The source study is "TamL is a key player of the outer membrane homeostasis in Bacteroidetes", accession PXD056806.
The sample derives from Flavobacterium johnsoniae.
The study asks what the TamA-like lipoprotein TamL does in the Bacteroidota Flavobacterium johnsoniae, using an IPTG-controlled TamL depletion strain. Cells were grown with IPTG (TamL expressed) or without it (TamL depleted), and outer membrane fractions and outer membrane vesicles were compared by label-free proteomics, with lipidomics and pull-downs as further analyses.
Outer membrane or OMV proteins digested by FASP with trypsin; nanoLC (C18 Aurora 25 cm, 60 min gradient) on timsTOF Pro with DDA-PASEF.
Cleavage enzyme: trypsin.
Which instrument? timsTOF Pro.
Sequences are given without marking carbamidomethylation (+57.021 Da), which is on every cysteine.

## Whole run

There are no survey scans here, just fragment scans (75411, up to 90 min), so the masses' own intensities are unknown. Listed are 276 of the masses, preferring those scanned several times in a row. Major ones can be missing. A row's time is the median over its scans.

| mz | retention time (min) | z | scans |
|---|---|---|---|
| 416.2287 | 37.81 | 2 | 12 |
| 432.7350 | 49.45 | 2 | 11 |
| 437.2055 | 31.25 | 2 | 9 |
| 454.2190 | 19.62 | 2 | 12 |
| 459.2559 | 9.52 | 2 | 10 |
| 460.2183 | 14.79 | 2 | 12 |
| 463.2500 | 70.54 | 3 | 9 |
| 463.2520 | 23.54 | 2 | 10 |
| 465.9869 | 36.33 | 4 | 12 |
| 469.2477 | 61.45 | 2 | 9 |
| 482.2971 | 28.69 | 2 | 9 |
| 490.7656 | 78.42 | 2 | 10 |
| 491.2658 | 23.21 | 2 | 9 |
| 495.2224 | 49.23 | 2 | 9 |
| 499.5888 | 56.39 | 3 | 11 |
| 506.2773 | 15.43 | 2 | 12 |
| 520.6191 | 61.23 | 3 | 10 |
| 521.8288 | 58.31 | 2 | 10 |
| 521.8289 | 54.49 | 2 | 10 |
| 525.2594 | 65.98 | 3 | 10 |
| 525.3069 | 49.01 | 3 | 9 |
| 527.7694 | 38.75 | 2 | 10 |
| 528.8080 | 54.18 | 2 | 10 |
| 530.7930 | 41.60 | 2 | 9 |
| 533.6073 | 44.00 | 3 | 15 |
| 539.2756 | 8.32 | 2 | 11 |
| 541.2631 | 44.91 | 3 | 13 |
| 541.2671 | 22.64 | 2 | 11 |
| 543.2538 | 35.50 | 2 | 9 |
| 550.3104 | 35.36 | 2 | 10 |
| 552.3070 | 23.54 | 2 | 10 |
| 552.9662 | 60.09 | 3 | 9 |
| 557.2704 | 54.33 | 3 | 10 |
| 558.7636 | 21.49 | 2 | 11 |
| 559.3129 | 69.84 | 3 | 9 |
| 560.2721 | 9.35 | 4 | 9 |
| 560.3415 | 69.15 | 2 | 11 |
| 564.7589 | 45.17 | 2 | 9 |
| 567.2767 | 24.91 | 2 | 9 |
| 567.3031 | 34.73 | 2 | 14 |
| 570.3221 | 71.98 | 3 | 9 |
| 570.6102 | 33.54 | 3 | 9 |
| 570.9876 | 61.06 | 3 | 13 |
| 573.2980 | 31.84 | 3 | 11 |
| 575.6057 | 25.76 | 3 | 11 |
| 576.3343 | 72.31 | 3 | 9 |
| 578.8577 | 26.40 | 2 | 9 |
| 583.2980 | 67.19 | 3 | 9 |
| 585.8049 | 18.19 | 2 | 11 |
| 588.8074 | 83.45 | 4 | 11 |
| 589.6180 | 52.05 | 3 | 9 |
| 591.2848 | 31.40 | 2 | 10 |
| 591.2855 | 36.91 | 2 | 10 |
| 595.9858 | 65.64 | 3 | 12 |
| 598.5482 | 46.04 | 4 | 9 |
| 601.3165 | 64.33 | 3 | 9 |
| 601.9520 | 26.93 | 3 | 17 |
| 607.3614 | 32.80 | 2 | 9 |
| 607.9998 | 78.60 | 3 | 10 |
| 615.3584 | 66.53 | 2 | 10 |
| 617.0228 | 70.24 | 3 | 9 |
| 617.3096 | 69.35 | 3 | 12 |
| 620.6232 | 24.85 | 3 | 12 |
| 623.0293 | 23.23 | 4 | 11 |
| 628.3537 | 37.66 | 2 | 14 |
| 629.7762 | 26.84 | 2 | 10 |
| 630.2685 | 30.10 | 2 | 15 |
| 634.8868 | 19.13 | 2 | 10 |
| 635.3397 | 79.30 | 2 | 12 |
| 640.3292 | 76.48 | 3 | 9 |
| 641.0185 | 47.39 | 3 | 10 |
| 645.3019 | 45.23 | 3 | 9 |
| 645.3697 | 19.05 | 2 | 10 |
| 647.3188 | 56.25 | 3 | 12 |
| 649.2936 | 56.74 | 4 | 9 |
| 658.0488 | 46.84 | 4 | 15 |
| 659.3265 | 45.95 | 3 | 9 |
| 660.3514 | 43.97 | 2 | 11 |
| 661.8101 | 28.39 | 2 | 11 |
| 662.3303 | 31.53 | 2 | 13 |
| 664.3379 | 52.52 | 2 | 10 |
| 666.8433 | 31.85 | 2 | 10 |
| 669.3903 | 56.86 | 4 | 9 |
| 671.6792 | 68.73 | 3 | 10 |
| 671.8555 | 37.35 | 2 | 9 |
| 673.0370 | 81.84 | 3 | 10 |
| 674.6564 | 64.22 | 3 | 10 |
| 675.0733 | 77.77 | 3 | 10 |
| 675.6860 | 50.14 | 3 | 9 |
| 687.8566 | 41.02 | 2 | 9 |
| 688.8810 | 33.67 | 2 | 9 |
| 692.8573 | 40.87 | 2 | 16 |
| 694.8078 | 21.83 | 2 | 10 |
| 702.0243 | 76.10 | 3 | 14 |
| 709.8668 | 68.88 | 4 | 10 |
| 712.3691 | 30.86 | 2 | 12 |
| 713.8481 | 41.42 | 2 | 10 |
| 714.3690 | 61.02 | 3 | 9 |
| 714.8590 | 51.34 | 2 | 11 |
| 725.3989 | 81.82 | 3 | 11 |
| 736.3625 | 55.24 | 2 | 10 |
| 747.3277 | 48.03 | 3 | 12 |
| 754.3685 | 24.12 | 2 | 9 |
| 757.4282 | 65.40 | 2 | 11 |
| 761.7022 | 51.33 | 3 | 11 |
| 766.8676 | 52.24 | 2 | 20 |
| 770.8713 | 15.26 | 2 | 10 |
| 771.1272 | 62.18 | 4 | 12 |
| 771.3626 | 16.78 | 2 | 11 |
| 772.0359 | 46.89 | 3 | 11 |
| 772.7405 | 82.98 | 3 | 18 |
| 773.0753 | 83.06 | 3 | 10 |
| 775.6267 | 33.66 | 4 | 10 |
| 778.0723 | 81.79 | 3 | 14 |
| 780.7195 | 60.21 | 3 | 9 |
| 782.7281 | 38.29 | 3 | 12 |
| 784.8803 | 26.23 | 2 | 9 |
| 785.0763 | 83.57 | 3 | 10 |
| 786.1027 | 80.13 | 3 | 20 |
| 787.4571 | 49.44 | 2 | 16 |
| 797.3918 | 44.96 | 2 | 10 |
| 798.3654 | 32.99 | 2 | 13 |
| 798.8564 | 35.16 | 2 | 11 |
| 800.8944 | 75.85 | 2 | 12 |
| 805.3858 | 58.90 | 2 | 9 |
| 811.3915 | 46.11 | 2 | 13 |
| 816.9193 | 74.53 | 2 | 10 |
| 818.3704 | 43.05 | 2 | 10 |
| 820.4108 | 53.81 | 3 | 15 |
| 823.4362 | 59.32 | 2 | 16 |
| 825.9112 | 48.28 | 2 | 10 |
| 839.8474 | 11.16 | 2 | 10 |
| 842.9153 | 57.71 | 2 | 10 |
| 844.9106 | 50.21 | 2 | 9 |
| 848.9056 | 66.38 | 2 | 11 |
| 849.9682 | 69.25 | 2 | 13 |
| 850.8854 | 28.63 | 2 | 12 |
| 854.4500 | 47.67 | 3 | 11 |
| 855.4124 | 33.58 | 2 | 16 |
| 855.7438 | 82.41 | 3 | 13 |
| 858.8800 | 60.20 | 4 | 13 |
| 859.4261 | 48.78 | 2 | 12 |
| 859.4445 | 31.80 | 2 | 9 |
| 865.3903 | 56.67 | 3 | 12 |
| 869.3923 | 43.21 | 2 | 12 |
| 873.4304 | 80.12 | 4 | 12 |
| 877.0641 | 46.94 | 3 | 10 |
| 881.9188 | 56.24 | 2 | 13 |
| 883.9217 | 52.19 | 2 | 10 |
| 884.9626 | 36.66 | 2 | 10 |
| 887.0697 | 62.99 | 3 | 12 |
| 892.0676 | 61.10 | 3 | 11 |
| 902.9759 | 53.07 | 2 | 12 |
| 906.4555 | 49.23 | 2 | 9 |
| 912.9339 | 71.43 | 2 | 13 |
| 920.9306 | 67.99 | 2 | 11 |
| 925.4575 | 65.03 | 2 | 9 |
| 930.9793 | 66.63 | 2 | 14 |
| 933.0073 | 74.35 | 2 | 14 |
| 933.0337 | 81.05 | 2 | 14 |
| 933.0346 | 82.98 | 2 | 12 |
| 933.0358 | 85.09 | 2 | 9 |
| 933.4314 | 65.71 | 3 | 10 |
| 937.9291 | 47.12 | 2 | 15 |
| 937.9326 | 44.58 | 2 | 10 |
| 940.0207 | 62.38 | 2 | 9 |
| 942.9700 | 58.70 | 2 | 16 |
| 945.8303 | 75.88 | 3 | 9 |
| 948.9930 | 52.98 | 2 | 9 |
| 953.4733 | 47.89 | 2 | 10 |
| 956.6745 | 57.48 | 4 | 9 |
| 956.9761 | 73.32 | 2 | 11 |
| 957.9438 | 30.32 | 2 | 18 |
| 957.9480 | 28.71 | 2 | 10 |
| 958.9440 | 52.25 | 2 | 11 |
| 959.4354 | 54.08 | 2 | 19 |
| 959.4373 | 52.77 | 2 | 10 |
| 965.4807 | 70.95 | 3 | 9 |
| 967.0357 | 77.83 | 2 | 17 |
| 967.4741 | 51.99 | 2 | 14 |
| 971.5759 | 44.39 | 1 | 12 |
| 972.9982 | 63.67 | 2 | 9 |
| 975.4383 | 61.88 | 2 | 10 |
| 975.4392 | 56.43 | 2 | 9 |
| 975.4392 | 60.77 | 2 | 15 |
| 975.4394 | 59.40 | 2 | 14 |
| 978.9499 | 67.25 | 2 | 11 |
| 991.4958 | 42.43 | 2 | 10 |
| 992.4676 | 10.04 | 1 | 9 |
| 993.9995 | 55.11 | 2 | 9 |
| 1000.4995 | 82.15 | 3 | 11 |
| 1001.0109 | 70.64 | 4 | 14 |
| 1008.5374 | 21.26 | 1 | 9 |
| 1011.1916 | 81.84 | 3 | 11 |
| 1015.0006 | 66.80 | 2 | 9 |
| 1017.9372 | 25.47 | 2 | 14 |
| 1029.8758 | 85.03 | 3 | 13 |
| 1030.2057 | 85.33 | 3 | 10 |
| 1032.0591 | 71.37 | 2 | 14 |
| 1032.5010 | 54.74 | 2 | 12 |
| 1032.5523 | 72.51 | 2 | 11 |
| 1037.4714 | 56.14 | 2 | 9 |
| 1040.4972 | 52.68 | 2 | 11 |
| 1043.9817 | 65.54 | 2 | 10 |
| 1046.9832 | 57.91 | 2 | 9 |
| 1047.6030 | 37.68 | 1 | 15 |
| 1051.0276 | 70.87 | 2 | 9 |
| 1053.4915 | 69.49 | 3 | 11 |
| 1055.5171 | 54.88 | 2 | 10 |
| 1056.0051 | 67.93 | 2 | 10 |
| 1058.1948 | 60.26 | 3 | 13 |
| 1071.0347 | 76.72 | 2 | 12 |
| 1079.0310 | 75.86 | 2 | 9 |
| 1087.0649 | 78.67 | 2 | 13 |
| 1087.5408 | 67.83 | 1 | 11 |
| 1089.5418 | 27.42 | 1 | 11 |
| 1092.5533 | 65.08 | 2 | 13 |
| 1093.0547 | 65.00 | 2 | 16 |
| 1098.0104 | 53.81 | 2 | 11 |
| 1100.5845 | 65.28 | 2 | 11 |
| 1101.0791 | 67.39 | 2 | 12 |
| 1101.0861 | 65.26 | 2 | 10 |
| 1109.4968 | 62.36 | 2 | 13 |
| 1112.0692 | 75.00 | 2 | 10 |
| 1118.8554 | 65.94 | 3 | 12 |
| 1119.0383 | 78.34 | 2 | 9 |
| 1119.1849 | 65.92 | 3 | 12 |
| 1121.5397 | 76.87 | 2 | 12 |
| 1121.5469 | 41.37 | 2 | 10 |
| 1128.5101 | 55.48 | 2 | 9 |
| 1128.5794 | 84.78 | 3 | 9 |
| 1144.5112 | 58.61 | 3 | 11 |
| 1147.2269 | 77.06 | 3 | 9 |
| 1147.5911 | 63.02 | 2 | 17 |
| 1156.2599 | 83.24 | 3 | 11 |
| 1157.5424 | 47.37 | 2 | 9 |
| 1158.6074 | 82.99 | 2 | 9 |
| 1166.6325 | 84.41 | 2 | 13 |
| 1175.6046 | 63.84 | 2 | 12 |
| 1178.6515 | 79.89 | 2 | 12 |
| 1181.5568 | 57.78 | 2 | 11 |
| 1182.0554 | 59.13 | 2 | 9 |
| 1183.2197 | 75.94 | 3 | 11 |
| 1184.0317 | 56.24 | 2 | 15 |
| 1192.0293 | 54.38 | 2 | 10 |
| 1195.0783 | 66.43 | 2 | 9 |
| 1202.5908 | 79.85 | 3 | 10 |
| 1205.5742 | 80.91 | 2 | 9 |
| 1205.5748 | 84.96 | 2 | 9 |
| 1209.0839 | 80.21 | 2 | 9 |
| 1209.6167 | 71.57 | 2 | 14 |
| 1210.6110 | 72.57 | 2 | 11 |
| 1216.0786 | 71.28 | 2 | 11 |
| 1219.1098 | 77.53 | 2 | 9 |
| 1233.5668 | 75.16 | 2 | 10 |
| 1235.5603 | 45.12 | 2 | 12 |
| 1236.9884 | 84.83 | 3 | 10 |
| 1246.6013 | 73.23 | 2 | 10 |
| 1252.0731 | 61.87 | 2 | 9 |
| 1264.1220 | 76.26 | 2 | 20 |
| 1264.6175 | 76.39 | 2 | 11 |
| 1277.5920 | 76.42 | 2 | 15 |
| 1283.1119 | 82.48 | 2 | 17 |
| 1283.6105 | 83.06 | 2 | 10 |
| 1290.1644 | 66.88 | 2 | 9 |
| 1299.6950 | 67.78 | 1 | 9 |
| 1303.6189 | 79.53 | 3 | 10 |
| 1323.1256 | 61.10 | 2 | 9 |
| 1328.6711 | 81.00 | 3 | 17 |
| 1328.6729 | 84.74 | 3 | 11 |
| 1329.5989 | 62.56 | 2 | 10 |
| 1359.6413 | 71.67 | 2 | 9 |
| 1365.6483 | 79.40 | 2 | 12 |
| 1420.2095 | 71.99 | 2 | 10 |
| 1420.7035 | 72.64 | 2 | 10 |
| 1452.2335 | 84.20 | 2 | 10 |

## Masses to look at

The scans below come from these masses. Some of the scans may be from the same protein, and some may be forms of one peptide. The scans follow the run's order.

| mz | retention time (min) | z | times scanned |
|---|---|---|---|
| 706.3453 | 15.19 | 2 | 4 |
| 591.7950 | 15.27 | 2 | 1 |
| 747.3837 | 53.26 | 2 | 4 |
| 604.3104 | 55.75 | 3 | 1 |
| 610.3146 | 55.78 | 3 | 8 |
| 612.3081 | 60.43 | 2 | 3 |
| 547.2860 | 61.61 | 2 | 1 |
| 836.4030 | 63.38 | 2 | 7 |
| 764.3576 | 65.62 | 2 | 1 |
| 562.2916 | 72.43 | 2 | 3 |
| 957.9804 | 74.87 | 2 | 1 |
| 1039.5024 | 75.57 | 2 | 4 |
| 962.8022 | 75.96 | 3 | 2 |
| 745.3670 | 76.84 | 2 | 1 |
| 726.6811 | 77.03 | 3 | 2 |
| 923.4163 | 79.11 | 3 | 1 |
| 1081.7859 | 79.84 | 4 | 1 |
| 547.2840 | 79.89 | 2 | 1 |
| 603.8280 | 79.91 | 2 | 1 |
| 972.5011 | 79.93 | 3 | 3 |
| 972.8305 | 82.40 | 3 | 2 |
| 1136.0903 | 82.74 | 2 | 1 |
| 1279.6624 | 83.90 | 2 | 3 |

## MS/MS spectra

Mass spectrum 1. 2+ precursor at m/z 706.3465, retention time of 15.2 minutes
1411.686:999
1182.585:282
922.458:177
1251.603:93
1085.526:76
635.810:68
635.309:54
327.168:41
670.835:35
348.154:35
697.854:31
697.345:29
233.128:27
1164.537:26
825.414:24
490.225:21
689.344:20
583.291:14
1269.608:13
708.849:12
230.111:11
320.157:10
Proposed peptide: AASPYPYERETK (confidence 0.99)
Source protein: SusC-like TonB-dependent receptor (Fjoh_0403, A5FMY7)
Peak annotations:
825.414: y6+
922.458: y7+
1085.526: y8+
1182.585: y9+
1269.608: y10+
635.309: y10++
670.835: y11++
230.111: b3+
327.168: b4+
490.225: b5+
1164.537: b10+
583.291: y9-NH3++
1251.603: y10-H2O+
697.345: p-H2O++
1411.686: p+
348.154: int SPY
635.810: y10++ isotope

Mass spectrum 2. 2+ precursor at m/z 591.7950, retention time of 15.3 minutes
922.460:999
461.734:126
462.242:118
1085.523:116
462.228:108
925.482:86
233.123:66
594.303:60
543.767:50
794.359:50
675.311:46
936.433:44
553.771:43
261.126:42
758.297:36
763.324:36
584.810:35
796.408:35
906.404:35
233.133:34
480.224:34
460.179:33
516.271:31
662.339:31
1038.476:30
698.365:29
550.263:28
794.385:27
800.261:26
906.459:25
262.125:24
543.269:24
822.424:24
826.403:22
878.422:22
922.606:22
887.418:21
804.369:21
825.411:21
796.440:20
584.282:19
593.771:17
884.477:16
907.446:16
Relative to scan 1, the neutral mass is about 229.10 Da lighter. Shared peaks include that scan's y6+, y7+ and y8+. Moved by the same mass: scan 1's b5+ to 261.126 (b2+ here).
Proposed peptide: PYPYERETK (confidence 0.95)
Source protein: SusC-like TonB-dependent receptor (Fjoh_0403, A5FMY7)
Peak annotations:
662.339: y5+
825.411: y6+
922.460: y7+
461.734: y7++
1085.523: y8+
543.269: y8++
261.126: b2+
516.271: y4-NH3+
233.133: a2+
675.311: int PYERE

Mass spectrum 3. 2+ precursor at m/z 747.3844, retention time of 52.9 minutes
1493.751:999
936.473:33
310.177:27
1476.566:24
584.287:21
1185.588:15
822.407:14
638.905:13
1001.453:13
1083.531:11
Proposed peptide: NRFIGYANFTYK (confidence 0.90)
Source protein: SusC-like TonB-dependent receptor (Fjoh_0403, A5FMY7)
Peak annotations:
310.177: y2+
936.473: b8+
1083.531: b9+
584.287: b10-NH3++
1493.751: p+

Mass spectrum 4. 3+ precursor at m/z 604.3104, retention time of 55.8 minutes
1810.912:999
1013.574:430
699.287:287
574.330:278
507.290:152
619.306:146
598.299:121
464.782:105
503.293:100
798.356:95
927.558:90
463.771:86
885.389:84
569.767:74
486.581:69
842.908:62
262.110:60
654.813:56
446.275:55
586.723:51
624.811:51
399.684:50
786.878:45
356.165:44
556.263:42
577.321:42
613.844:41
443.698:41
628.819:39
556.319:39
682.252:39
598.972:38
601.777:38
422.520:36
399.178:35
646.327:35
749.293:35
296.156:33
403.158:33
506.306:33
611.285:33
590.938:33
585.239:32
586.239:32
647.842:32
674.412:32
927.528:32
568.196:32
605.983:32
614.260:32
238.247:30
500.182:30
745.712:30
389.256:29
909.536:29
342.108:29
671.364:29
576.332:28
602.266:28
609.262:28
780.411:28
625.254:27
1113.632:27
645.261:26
Proposed peptide: HNFGENVSLT(-18.01)GVAGGTIR (confidence 0.85); or none of these (confidence 0.15)
Source protein: SusC-like TonB-dependent receptor (Fjoh_0403, A5FMY7)
Peak annotations:
389.256: y3+
446.275: y4+
503.293: y5+
574.330: y6+
463.771: y10++
1013.574: y11+
507.290: y11++
613.844: y13++
780.411: y16++
399.178: b3+
585.239: b5+
699.287: b6+
798.356: b7+
399.684: b7++
885.389: b8+
569.767: b11++
619.306: b12++
654.813: b13++
556.319: y6-H2O+
682.252: b6-NH3+
598.299: p-H2O+++
1810.912: p+

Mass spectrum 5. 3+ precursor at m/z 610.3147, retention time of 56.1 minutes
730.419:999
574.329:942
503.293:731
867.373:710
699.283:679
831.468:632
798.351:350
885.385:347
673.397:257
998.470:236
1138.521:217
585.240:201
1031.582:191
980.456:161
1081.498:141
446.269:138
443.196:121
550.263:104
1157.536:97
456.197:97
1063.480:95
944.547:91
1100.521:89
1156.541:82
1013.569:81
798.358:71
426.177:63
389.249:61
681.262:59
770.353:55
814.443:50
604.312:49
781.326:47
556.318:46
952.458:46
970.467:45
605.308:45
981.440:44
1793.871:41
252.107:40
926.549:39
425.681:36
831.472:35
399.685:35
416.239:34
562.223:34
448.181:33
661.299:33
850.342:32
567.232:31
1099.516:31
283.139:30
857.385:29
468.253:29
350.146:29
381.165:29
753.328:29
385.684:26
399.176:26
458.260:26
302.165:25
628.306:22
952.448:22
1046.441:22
Compared with scan 4, this peptide measures about 18.01 Da heavier. The peaks in common include scan 4's b5+, b6+, b7+, b8+, y3+, y4+, y5+ and y6+. Moved by the same mass, divided by the ion's charge: scan 4's b12++ to 628.306, y11+ to 1031.582.
Proposed peptide: HNFGENVSLTGVAGGTIR (confidence 0.99)
Source protein: SusC-like TonB-dependent receptor (Fjoh_0403, A5FMY7)
Peak annotations:
389.249: y3+
446.269: y4+
503.293: y5+
574.329: y6+
673.397: y7+
730.419: y8+
831.468: y9+
416.239: y9++
944.547: y10+
1031.582: y11+
252.107: b2+
399.176: b3+
456.197: b4+
585.240: b5+
699.283: b6+
350.146: b6++
798.351: b7+
885.385: b8+
443.196: b8++
998.470: b9+
1099.516: b10+
550.263: b10++
1156.541: b11+
628.306: b12++
556.318: y6-H2O+
814.443: y9-NH3+
926.549: y10-H2O+
1013.569: y11-H2O+
381.165: b3-H2O+
567.232: b5-H2O+
781.326: b7-NH3+
867.373: b8-H2O+
980.456: b9-H2O+
981.440: b9-NH3+
1081.498: b10-H2O+
1138.521: b11-H2O+
770.353: a7+
857.385: a8+
970.467: a9+
604.312: p-H2O+++
448.181: int NFGE
1157.536: b11+ isotope

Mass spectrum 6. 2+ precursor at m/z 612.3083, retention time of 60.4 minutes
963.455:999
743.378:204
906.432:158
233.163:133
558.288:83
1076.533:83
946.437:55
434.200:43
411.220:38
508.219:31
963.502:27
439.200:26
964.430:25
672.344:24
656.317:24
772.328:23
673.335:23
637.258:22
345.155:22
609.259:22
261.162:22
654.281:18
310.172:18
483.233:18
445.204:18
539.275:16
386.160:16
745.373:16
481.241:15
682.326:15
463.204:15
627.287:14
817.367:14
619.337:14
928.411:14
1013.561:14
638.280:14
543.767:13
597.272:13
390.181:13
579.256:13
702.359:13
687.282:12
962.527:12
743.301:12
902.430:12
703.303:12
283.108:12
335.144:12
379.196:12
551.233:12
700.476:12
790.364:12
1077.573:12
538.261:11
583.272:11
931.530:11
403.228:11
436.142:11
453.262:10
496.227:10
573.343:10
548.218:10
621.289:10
Proposed peptide: FIGYANFTYK (confidence 0.99)
Source protein: SusC-like TonB-dependent receptor (Fjoh_0403, A5FMY7)
Peak annotations:
310.172: y2+
411.220: y3+
558.288: y4+
672.344: y5+
743.378: y6+
906.432: y7+
963.455: y8+
1076.533: y9+
261.162: b2+
481.241: b4+
445.204: y7-NH3++
946.437: y8-NH3+
233.163: a2+
434.200: int ANFT

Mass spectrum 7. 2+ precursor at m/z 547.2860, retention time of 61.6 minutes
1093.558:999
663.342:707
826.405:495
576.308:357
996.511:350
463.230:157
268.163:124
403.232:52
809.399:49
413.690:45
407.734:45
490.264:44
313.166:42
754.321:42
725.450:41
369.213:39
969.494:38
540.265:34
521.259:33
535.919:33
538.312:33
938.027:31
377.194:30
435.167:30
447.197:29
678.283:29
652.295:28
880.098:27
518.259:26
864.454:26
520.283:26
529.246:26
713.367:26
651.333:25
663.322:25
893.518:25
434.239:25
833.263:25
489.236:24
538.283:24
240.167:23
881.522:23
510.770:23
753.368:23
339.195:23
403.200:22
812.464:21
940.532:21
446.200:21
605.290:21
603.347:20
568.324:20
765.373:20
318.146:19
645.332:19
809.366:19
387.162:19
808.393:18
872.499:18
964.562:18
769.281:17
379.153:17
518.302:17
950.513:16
Proposed peptide: PGIYSLSNSR (confidence 0.99)
Source protein: SusC-like TonB-dependent receptor (Fjoh_0403, A5FMY7)
Peak annotations:
463.230: y4+
576.308: y5+
663.342: y6+
826.405: y7+
996.511: y9+
268.163: b3+
518.259: b5+
446.200: y4-NH3+
645.332: y6-H2O+
808.393: y7-H2O+
809.366: y7-NH3+
240.167: a3+
490.264: a5+
538.283: p-H2O++
1093.558: p+

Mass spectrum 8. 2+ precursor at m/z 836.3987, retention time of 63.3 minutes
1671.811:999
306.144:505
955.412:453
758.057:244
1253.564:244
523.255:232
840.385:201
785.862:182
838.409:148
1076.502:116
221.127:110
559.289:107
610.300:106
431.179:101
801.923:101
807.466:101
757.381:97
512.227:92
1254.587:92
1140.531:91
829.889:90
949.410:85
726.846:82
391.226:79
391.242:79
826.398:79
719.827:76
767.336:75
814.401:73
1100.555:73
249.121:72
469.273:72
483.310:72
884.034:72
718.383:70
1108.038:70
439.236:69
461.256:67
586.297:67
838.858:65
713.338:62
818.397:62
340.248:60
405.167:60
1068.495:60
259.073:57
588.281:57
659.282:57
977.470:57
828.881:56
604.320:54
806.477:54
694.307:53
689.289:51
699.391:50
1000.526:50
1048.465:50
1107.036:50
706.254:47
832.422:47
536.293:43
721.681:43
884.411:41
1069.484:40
Proposed peptide: TFGINALDETSGYQR (confidence 0.99)
Source protein: SusC-like TonB-dependent receptor (Fjoh_0403, A5FMY7)
Peak annotations:
523.255: y4+
610.300: y5+
840.385: y7+
955.412: y8+
1068.495: y9+
1253.564: y11+
249.121: b2+
306.144: b3+
604.320: b6+
832.422: b8+
694.307: y6-NH3+
586.297: b6-H2O+
699.391: b7-H2O+
814.401: b8-H2O+
221.127: a2+

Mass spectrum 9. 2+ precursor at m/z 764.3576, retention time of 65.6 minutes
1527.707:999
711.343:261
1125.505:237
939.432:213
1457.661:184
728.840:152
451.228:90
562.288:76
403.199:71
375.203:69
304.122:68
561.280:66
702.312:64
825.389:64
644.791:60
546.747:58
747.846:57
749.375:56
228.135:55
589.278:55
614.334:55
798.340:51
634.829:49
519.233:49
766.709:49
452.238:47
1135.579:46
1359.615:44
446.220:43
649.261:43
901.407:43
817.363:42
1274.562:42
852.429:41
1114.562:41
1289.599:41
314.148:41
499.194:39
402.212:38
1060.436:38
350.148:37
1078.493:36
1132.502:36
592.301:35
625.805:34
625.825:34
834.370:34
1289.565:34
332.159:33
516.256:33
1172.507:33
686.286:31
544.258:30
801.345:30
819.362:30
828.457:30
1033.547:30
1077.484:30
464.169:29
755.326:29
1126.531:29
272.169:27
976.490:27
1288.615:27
Proposed peptide: APAYWNNPYFER (confidence 0.99)
Source protein: SusC-like TonB-dependent receptor (Fjoh_0403, A5FMY7)
Peak annotations:
451.228: y3+
711.343: y5+
825.389: y6+
939.432: y7+
1125.505: y8+
644.791: y9++
1359.615: y10+
728.840: y11++
403.199: b4+
589.278: b5+
817.363: b7+
1077.484: b9+
686.286: b6-NH3+
1060.436: b9-NH3+
375.203: a4+
561.280: a5+
1527.707: p+
332.159: int PAY
1078.493: b9+ isotope

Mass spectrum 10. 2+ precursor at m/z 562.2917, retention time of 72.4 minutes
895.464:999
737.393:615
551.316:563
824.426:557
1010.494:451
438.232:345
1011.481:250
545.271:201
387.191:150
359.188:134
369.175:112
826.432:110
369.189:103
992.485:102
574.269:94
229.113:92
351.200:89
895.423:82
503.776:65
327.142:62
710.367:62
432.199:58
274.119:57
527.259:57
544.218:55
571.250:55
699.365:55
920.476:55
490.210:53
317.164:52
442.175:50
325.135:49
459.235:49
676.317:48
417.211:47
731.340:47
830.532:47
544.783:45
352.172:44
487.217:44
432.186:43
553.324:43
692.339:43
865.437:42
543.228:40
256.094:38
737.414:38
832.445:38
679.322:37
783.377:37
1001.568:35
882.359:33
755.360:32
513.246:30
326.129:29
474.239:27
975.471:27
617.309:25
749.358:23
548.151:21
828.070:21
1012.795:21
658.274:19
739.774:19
Proposed peptide: IDASWLSFGK (confidence 0.99)
Source protein: SusC-like TonB-dependent receptor (Fjoh_0403, A5FMY7)
Peak annotations:
351.200: y3+
438.232: y4+
551.316: y5+
737.393: y6+
824.426: y7+
895.464: y8+
1010.494: y9+
992.485: y9-H2O+
369.175: b4-H2O+
274.119: int SW

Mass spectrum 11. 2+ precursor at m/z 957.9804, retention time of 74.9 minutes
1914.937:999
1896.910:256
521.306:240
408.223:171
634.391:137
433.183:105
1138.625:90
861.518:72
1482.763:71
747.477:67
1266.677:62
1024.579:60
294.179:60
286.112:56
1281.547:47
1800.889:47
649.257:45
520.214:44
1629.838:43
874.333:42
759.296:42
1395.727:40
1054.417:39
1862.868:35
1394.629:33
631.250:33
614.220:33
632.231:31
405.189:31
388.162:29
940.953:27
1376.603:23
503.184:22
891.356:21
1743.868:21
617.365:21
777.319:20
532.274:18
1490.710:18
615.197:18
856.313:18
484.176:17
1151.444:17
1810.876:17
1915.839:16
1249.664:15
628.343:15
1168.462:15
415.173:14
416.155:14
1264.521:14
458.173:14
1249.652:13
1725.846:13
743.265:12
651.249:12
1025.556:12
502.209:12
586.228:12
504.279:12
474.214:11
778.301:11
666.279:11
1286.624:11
Proposed peptide: NGNFSEQNYNLLLNFK (confidence 0.90)
Source protein: SusC-like TonB-dependent receptor (Fjoh_0403, A5FMY7)
Peak annotations:
294.179: y2+
408.223: y3+
521.306: y4+
634.391: y5+
747.477: y6+
861.518: y7+
1024.579: y8+
1138.625: y9+
1266.677: y10+
1395.727: y11+
1482.763: y12+
1629.838: y13+
1743.868: y14+
1800.889: y15+
286.112: b3+
433.183: b4+
520.214: b5+
649.257: b6+
777.319: b7+
891.356: b8+
1054.417: b9+
1168.462: b10+
1281.547: b11+
1394.629: b12+
504.279: y4-NH3+
617.365: y5-NH3+
1249.652: y10-NH3+
1725.846: y14-H2O+
415.173: b4-H2O+
416.155: b4-NH3+
502.209: b5-H2O+
503.184: b5-NH3+
631.250: b6-H2O+
632.231: b6-NH3+
759.296: b7-H2O+
874.333: b8-NH3+
1151.444: b10-NH3+
1264.521: b11-NH3+
405.189: a4+
1914.937: p+

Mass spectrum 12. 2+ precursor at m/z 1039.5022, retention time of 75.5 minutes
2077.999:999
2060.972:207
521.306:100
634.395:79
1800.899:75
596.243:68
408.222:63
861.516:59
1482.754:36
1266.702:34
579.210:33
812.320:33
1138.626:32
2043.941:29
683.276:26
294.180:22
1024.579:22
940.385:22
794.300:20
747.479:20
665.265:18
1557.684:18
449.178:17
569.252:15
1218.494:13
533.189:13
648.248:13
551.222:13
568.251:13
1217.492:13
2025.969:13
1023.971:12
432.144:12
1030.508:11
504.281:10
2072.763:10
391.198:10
Against scan 11, the neutral mass is about 163.04 Da heavier. The peaks in common include that scan's y5+, y6+, y7+, y8+, y9+, y10+, y12+ and y15+. Moved by the same mass: scan 11's b12+ to 1557.684 (b13+ here).
Proposed peptide: YNGNFSEQNYNLLLNFK (confidence 0.99)
Source protein: SusC-like TonB-dependent receptor (Fjoh_0403, A5FMY7)
Peak annotations:
294.180: y2+
408.222: y3+
521.306: y4+
634.395: y5+
747.479: y6+
861.516: y7+
1024.579: y8+
1138.626: y9+
1266.702: y10+
1482.754: y12+
1800.899: y15+
449.178: b4+
596.243: b5+
683.276: b6+
812.320: b7+
940.385: b8+
1217.492: b10+
1557.684: b13+
391.198: y3-NH3+
504.281: y4-NH3+
432.144: b4-NH3+
579.210: b5-NH3+
665.265: b6-H2O+
794.300: b7-H2O+
568.251: a5+
1030.508: p-H2O++
2077.999: p+
1218.494: b10+ isotope

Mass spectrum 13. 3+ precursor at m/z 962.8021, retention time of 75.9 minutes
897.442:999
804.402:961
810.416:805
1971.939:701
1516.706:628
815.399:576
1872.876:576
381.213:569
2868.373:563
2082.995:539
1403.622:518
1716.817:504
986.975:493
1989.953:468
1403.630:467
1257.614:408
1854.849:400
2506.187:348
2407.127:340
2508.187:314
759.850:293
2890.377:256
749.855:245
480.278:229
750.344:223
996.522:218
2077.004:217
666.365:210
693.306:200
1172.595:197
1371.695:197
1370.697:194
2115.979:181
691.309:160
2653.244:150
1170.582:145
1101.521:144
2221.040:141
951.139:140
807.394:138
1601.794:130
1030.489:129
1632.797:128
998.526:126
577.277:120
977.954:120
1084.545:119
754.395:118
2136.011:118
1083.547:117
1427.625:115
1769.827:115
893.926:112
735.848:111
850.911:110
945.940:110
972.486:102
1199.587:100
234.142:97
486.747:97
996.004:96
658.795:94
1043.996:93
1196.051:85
Proposed peptide: RDAFSNLPADDNSLISSSVSGSWVFSK (confidence 0.99)
Source protein: SusC-like TonB-dependent receptor (Fjoh_0403, A5FMY7)
Peak annotations:
234.142: y2+
381.213: y3+
480.278: y4+
666.365: y5+
810.416: y7+
897.442: y8+
996.522: y9+
1083.547: y10+
1170.582: y11+
1257.614: y12+
1370.697: y13+
2082.995: y20+
577.277: b5+
691.309: b6+
804.402: b7+
972.486: b9+
486.747: b9++
658.795: b12++
1403.622: b13+
1516.706: b14+
815.399: b15++
1716.817: b16+
945.940: b18++
1989.953: b19+
2077.004: b20+
2221.040: b22+
2407.127: b23+
2506.187: b24+
2653.244: b25+
693.306: b13-H2O++
749.855: b14-H2O++
750.344: b14-NH3++
893.926: b17-NH3++
1872.876: b18-H2O+
1971.939: b19-H2O+
986.975: b19-NH3++
1030.489: b20-NH3++
2115.979: b21-H2O+
1084.545: y10+ isotope
1371.695: y13+ isotope

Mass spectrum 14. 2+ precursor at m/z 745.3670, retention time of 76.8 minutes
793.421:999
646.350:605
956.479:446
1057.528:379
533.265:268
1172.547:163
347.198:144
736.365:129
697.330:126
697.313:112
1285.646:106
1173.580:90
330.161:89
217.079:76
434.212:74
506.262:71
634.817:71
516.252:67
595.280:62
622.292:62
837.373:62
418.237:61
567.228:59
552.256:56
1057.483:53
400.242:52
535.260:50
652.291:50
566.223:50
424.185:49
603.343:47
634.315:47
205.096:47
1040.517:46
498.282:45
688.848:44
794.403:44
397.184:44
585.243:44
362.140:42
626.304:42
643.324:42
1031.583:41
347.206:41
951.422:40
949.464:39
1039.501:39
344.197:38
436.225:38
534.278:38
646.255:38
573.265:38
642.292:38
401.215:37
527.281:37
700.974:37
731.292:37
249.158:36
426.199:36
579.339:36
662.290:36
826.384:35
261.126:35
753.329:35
Proposed peptide: GFLDTYFIDATAR (confidence 0.99)
Source protein: SusC-like TonB-dependent receptor (Fjoh_0403, A5FMY7)
Peak annotations:
347.206: y3+
418.237: y4+
533.265: y5+
646.350: y6+
793.421: y7+
956.479: y8+
1057.528: y9+
1172.547: y10+
1285.646: y11+
643.324: y11++
205.096: b2+
697.313: b6+
401.215: y4-NH3+
1039.501: y9-H2O+
1040.517: y9-NH3+
634.315: y11-H2O++
634.817: y11-NH3++
516.252: b5-H2O+
826.384: b7-H2O+
736.365: p-H2O++
217.079: int DT

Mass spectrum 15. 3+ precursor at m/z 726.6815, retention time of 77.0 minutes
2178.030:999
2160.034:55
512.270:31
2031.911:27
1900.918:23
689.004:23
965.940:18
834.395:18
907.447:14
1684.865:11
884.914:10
Proposed peptide: GGYSESPLGTPALALVDTYTK + a calcium ion in place of two protons (+37.947 Da) (site open) (confidence 0.40); or none of these (confidence 0.60)
Source protein: SusC-like TonB-dependent receptor (Fjoh_0403, A5FMY7), if the peptide is right
Peak annotations:
512.270: y4+
907.447: y17++
1900.918: y18+
2031.911: b20+
2178.030: p+

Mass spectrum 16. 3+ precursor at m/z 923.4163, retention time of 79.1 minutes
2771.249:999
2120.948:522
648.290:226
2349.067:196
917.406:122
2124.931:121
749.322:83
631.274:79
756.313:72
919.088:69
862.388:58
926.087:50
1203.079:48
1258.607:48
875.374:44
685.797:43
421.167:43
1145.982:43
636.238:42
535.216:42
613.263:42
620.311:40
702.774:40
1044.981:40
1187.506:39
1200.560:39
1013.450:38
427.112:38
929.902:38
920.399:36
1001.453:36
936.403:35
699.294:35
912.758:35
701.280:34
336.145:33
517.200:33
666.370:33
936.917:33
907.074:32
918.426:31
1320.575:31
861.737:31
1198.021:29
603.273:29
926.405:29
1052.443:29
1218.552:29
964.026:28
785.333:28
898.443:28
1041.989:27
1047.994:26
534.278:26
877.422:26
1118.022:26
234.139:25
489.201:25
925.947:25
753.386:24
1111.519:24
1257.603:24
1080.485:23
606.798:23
Proposed peptide: DAFSNLPADDNSLISSSVSGSWVFSK + a calcium ion in place of two protons (+37.947 Da) (site open) (confidence 0.40); or none of these (confidence 0.60)
Source protein: SusC-like TonB-dependent receptor (Fjoh_0403, A5FMY7), if the peptide is right
Peak annotations:
234.139: y2+
666.370: y5+
753.386: y6+
1257.603: y12+
2120.948: y20+
421.167: b4+
535.216: b5+
648.290: b6+
620.311: y12-H2O++
1052.443: y20-NH3++
517.200: b5-H2O+
631.274: b6-NH3+
917.406: p-H2O+++

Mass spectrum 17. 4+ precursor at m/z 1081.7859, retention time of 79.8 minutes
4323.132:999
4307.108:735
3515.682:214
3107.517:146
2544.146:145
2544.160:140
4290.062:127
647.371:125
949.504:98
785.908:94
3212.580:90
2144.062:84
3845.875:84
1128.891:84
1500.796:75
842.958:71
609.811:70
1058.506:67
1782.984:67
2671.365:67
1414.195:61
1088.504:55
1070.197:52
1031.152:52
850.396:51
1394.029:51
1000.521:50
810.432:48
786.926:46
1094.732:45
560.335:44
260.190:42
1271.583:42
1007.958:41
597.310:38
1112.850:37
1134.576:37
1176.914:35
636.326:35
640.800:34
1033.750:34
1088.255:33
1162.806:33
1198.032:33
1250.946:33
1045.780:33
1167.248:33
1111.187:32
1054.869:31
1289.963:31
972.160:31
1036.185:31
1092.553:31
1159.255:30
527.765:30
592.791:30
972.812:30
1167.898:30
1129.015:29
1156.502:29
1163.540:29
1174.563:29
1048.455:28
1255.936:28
Proposed peptide: LRGGYSESPLGTPALALVDTYTKYDPFNNNQMYSVNSIK (confidence 0.60); or none of these (confidence 0.40)
Source protein: SusC-like TonB-dependent receptor (Fjoh_0403, A5FMY7), if the peptide is right
Peak annotations:
560.335: y5+
647.371: y6+
810.432: y7+
1163.540: y19++
1271.583: y21++
1036.185: y27+++
850.396: b8+
609.811: b12++
785.908: b16++
1782.984: b18+
949.504: b19++
640.800: y11-NH3++
2144.062: b21-H2O+
3845.875: b35-H2O+

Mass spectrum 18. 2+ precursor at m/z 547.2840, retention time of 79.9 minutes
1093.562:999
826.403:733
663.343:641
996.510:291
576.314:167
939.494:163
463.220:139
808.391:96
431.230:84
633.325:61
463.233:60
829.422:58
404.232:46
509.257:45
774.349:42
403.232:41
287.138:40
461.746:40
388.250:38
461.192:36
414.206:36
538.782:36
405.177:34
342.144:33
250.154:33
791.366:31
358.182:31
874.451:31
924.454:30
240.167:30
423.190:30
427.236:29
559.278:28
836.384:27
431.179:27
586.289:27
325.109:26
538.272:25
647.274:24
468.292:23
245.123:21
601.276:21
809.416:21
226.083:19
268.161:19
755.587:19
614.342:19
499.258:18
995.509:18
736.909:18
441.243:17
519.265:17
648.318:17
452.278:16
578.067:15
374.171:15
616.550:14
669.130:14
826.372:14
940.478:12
Same precursor as scan 7, but 18 min later. The peaks in common include scan 7's b3+, y4+, y5+, y6+, y7+ and y9+.
Proposed peptide: PGIYSLSNSR (confidence 0.99)
Source protein: SusC-like TonB-dependent receptor (Fjoh_0403, A5FMY7)
Peak annotations:
463.220: y4+
576.314: y5+
663.343: y6+
826.403: y7+
939.494: y8+
996.510: y9+
268.161: b3+
431.230: b4+
245.123: y2-NH3+
358.182: y3-H2O+
559.278: y5-NH3+
808.391: y7-H2O+
250.154: b3-H2O+
240.167: a3+
403.232: a4+
538.272: p-H2O++
538.782: p-NH3++
1093.562: p+

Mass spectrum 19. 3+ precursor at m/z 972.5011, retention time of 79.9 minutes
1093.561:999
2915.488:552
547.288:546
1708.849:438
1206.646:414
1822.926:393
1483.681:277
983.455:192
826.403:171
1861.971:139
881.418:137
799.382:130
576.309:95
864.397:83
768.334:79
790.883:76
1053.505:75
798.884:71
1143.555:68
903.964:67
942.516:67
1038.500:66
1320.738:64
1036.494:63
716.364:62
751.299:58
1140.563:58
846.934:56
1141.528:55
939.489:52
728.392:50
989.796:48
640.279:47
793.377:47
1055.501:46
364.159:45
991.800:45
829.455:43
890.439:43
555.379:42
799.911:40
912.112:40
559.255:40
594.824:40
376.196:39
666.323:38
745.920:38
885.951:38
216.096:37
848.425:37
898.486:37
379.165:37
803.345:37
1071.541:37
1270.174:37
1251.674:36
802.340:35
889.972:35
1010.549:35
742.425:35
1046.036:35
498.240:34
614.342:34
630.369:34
Relative to scan 18, the neutral mass is about 1821.93 Da heavier. The peaks in common include scan 18's y5+, y7+ and y8+.
Proposed peptide: NTYFNQITASTQGGLIIPGIYSLSNSR (confidence 0.99)
Source protein: SusC-like TonB-dependent receptor (Fjoh_0403, A5FMY7)
Peak annotations:
376.196: y3+
576.309: y5+
826.403: y7+
939.489: y8+
1093.561: y10+
547.288: y10++
1206.646: y11+
216.096: b2+
379.165: b3+
640.279: b5+
768.334: b6+
881.418: b7+
1053.505: b9+
1483.681: b14+
1822.926: b17+
594.824: y11-H2O++
829.455: y16-NH3++
751.299: b6-NH3+
864.397: b7-NH3+
2915.488: p+

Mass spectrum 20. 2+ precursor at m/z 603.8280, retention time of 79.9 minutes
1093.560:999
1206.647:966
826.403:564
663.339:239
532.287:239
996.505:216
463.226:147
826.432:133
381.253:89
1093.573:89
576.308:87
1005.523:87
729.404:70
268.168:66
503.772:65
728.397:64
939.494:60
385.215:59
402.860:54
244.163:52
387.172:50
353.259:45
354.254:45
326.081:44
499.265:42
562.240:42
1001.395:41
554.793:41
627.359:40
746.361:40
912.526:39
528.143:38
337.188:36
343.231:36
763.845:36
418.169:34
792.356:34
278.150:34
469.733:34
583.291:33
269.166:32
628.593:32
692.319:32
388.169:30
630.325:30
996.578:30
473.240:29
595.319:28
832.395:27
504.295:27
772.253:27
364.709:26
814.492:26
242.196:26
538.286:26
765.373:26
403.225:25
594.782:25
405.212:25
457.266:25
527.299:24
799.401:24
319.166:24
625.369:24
Against scan 7, the neutral mass is about 113.08 Da heavier. Recurring here: that scan's y4+, y5+, y6+, y7+ and y9+. Moved by the same mass: scan 7's b3+ to 381.253 (b4+ here).
Proposed peptide: IPGIYSLSNSR (confidence 0.99)
Source protein: SusC-like TonB-dependent receptor (Fjoh_0403, A5FMY7)
Peak annotations:
463.226: y4+
576.308: y5+
663.339: y6+
826.403: y7+
939.494: y8+
996.505: y9+
1093.560: y10+
268.168: b3+
381.253: b4+
538.286: y10-H2O++
595.319: p-NH3++
1206.647: p+

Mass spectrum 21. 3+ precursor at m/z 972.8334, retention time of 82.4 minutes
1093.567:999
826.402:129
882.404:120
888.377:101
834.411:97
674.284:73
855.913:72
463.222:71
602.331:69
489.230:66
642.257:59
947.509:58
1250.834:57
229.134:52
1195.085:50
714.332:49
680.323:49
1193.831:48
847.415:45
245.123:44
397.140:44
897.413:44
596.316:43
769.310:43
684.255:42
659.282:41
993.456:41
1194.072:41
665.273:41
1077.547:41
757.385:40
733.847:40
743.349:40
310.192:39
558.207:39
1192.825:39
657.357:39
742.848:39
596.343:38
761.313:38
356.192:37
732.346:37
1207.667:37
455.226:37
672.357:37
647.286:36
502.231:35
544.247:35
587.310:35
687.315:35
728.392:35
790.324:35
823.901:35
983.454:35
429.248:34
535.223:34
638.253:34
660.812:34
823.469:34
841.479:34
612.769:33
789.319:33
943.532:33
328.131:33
Proposed peptide: NTYFN(+0.98)QITASTQGGLIIPGIYSLSNSR (confidence 0.25); or NTYFNQ(+0.98)ITASTQGGLIIPGIYSLSNSR (confidence 0.20); or N(+0.98)TYFNQITASTQGGLIIPGIYSLSNSR (confidence 0.10); or none of these (confidence 0.45)
Localization is not certain.
Source protein: SusC-like TonB-dependent receptor (Fjoh_0403, A5FMY7), if the peptide is right
Peak annotations under the best match:
463.222: y4+
826.402: y7+
1093.567: y10+
769.310: b6+
882.404: b7+
983.454: b8+
245.123: y2-NH3+
356.192: int QGGL

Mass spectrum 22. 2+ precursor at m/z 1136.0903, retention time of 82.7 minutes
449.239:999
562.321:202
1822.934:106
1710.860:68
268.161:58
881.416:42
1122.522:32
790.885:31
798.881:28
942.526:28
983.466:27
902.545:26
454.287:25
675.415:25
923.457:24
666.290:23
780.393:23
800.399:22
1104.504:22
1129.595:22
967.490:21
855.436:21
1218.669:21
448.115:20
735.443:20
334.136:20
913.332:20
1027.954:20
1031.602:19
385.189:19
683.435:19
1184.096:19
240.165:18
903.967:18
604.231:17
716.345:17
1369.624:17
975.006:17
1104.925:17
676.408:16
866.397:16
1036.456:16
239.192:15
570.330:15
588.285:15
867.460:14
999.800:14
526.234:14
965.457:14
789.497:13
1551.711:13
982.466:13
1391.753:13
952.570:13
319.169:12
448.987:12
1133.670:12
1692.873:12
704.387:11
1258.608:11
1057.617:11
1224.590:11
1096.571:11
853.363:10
Relative to scan 19, the neutral mass is about 644.32 Da lighter. Recurring here: scan 19's b7+ and b17+. Shifted by that mass: that scan's y10+ to 449.239 (y4+ here), y11+ to 562.321 (y5+ here).
Proposed peptide: NTYFNQITASTQGGLIIPGIY (confidence 0.90)
Source protein: SusC-like TonB-dependent receptor (Fjoh_0403, A5FMY7)
Peak annotations:
449.239: y4+
562.321: y5+
675.415: y6+
902.545: y9+
1218.669: y12+
526.234: b4+
881.416: b7+
982.466: b8+
1369.624: b12+
1822.934: b17+
1036.456: b9-NH3+
1122.522: b10-H2O+

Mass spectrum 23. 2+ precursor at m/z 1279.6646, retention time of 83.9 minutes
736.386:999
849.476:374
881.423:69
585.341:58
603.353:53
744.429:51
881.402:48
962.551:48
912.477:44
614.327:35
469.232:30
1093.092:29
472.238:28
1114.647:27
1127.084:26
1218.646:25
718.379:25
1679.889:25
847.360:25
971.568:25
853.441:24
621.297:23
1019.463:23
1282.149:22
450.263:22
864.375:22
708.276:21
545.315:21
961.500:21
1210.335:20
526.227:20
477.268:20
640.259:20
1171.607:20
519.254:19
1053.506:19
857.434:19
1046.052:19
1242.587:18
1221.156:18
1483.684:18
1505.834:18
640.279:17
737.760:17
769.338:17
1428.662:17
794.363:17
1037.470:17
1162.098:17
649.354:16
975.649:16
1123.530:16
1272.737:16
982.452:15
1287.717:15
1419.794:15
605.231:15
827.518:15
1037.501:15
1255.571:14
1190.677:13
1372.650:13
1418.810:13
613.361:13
Relative to scan 22, this peptide measures about 287.15 Da heavier. The peaks in common include that scan's b4+, b7+ and b8+. Moved by the same mass: that scan's y4+ to 736.386 (y7+ here), y5+ to 849.476 (y8+ here), y6+ to 962.551 (y9+ here), y12+ to 1505.834 (y15+ here).
Proposed peptide: NTYFNQITASTQGGLIIPGIYSLS (confidence 0.90)
Source protein: SusC-like TonB-dependent receptor (Fjoh_0403, A5FMY7)
Peak annotations:
469.232: y4+
736.386: y7+
849.476: y8+
962.551: y9+
1418.810: y14+
1505.834: y15+
526.227: b4+
640.279: b5+
881.423: b7+
982.452: b8+
1053.506: b9+
1483.684: b14+
718.379: y7-H2O+
1114.647: y11-H2O+
864.375: b7-NH3+
1123.530: b10-NH3+

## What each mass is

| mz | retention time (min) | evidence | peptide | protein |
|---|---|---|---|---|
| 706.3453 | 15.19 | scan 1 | AASPYPYERETK | SusC-like TonB-dependent receptor (A5FMY7) |
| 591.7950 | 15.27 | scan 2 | PYPYERETK | SusC-like TonB-dependent receptor (A5FMY7) |
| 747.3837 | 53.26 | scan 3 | NRFIGYANFTYK | SusC-like TonB-dependent receptor (A5FMY7) |
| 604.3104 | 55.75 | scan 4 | HNFGENVSLT(-18.01)GVAGGTIR | SusC-like TonB-dependent receptor (A5FMY7) |
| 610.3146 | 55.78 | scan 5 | HNFGENVSLTGVAGGTIR | SusC-like TonB-dependent receptor (A5FMY7) |
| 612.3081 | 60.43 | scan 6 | FIGYANFTYK | SusC-like TonB-dependent receptor (A5FMY7) |
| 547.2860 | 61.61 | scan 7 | PGIYSLSNSR | SusC-like TonB-dependent receptor (A5FMY7) |
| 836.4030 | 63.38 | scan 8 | TFGINALDETSGYQR | SusC-like TonB-dependent receptor (A5FMY7) |
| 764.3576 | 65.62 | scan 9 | APAYWNNPYFER | SusC-like TonB-dependent receptor (A5FMY7) |
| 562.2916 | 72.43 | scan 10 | IDASWLSFGK | SusC-like TonB-dependent receptor (A5FMY7) |
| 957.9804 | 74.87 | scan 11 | NGNFSEQNYNLLLNFK | SusC-like TonB-dependent receptor (A5FMY7) |
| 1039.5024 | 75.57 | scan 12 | YNGNFSEQNYNLLLNFK | SusC-like TonB-dependent receptor (A5FMY7) |
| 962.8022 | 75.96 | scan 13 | RDAFSNLPADDNSLISSSVSGSWVFSK | SusC-like TonB-dependent receptor (A5FMY7) |
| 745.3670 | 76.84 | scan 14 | GFLDTYFIDATAR | SusC-like TonB-dependent receptor (A5FMY7) |
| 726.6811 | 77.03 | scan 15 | GGYSESPLGTPALALVDTYTK with a calcium ion in place of two protons (+37.947 Da); the site is not settled (only a guess) | SusC-like TonB-dependent receptor (A5FMY7), if the peptide is right |
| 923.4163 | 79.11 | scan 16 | DAFSNLPADDNSLISSSVSGSWVFSK and a calcium ion in place of two protons (+37.947 Da), position not fixed by the fragments (only a guess) | SusC-like TonB-dependent receptor (A5FMY7), if the peptide is right |
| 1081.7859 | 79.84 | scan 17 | LRGGYSESPLGTPALALVDTYTKYDPFNNNQMYSVNSIK (uncertain) | SusC-like TonB-dependent receptor (A5FMY7), if the peptide is right |
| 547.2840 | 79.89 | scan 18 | PGIYSLSNSR | SusC-like TonB-dependent receptor (A5FMY7) |
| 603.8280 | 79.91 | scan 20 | IPGIYSLSNSR | SusC-like TonB-dependent receptor (A5FMY7) |
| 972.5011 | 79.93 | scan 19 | NTYFNQITASTQGGLIIPGIYSLSNSR | SusC-like TonB-dependent receptor (A5FMY7) |
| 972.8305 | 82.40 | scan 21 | NTYFN(+0.98)QITASTQGGLIIPGIYSLSNSR (only a guess) | SusC-like TonB-dependent receptor (A5FMY7), if the peptide is right |
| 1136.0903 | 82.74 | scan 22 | NTYFNQITASTQGGLIIPGIY | SusC-like TonB-dependent receptor (A5FMY7) |
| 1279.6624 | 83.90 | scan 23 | NTYFNQITASTQGGLIIPGIYSLS | SusC-like TonB-dependent receptor (A5FMY7) |

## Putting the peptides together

- Scans 1, 2, 3, 4, 5, 6, 7, 8, 9, 10, 11, 12, 13, 14, 18, 19, 20, 22 and 23: 17 peptides of SusC-like TonB-dependent receptor (Fjoh_0403, A5FMY7). These scans cover residues 478-489, 499-510, 542-630, 643-682 and 684-693 of its 1083 residues. Scans 15, 16, 17 and 21 may belong here too.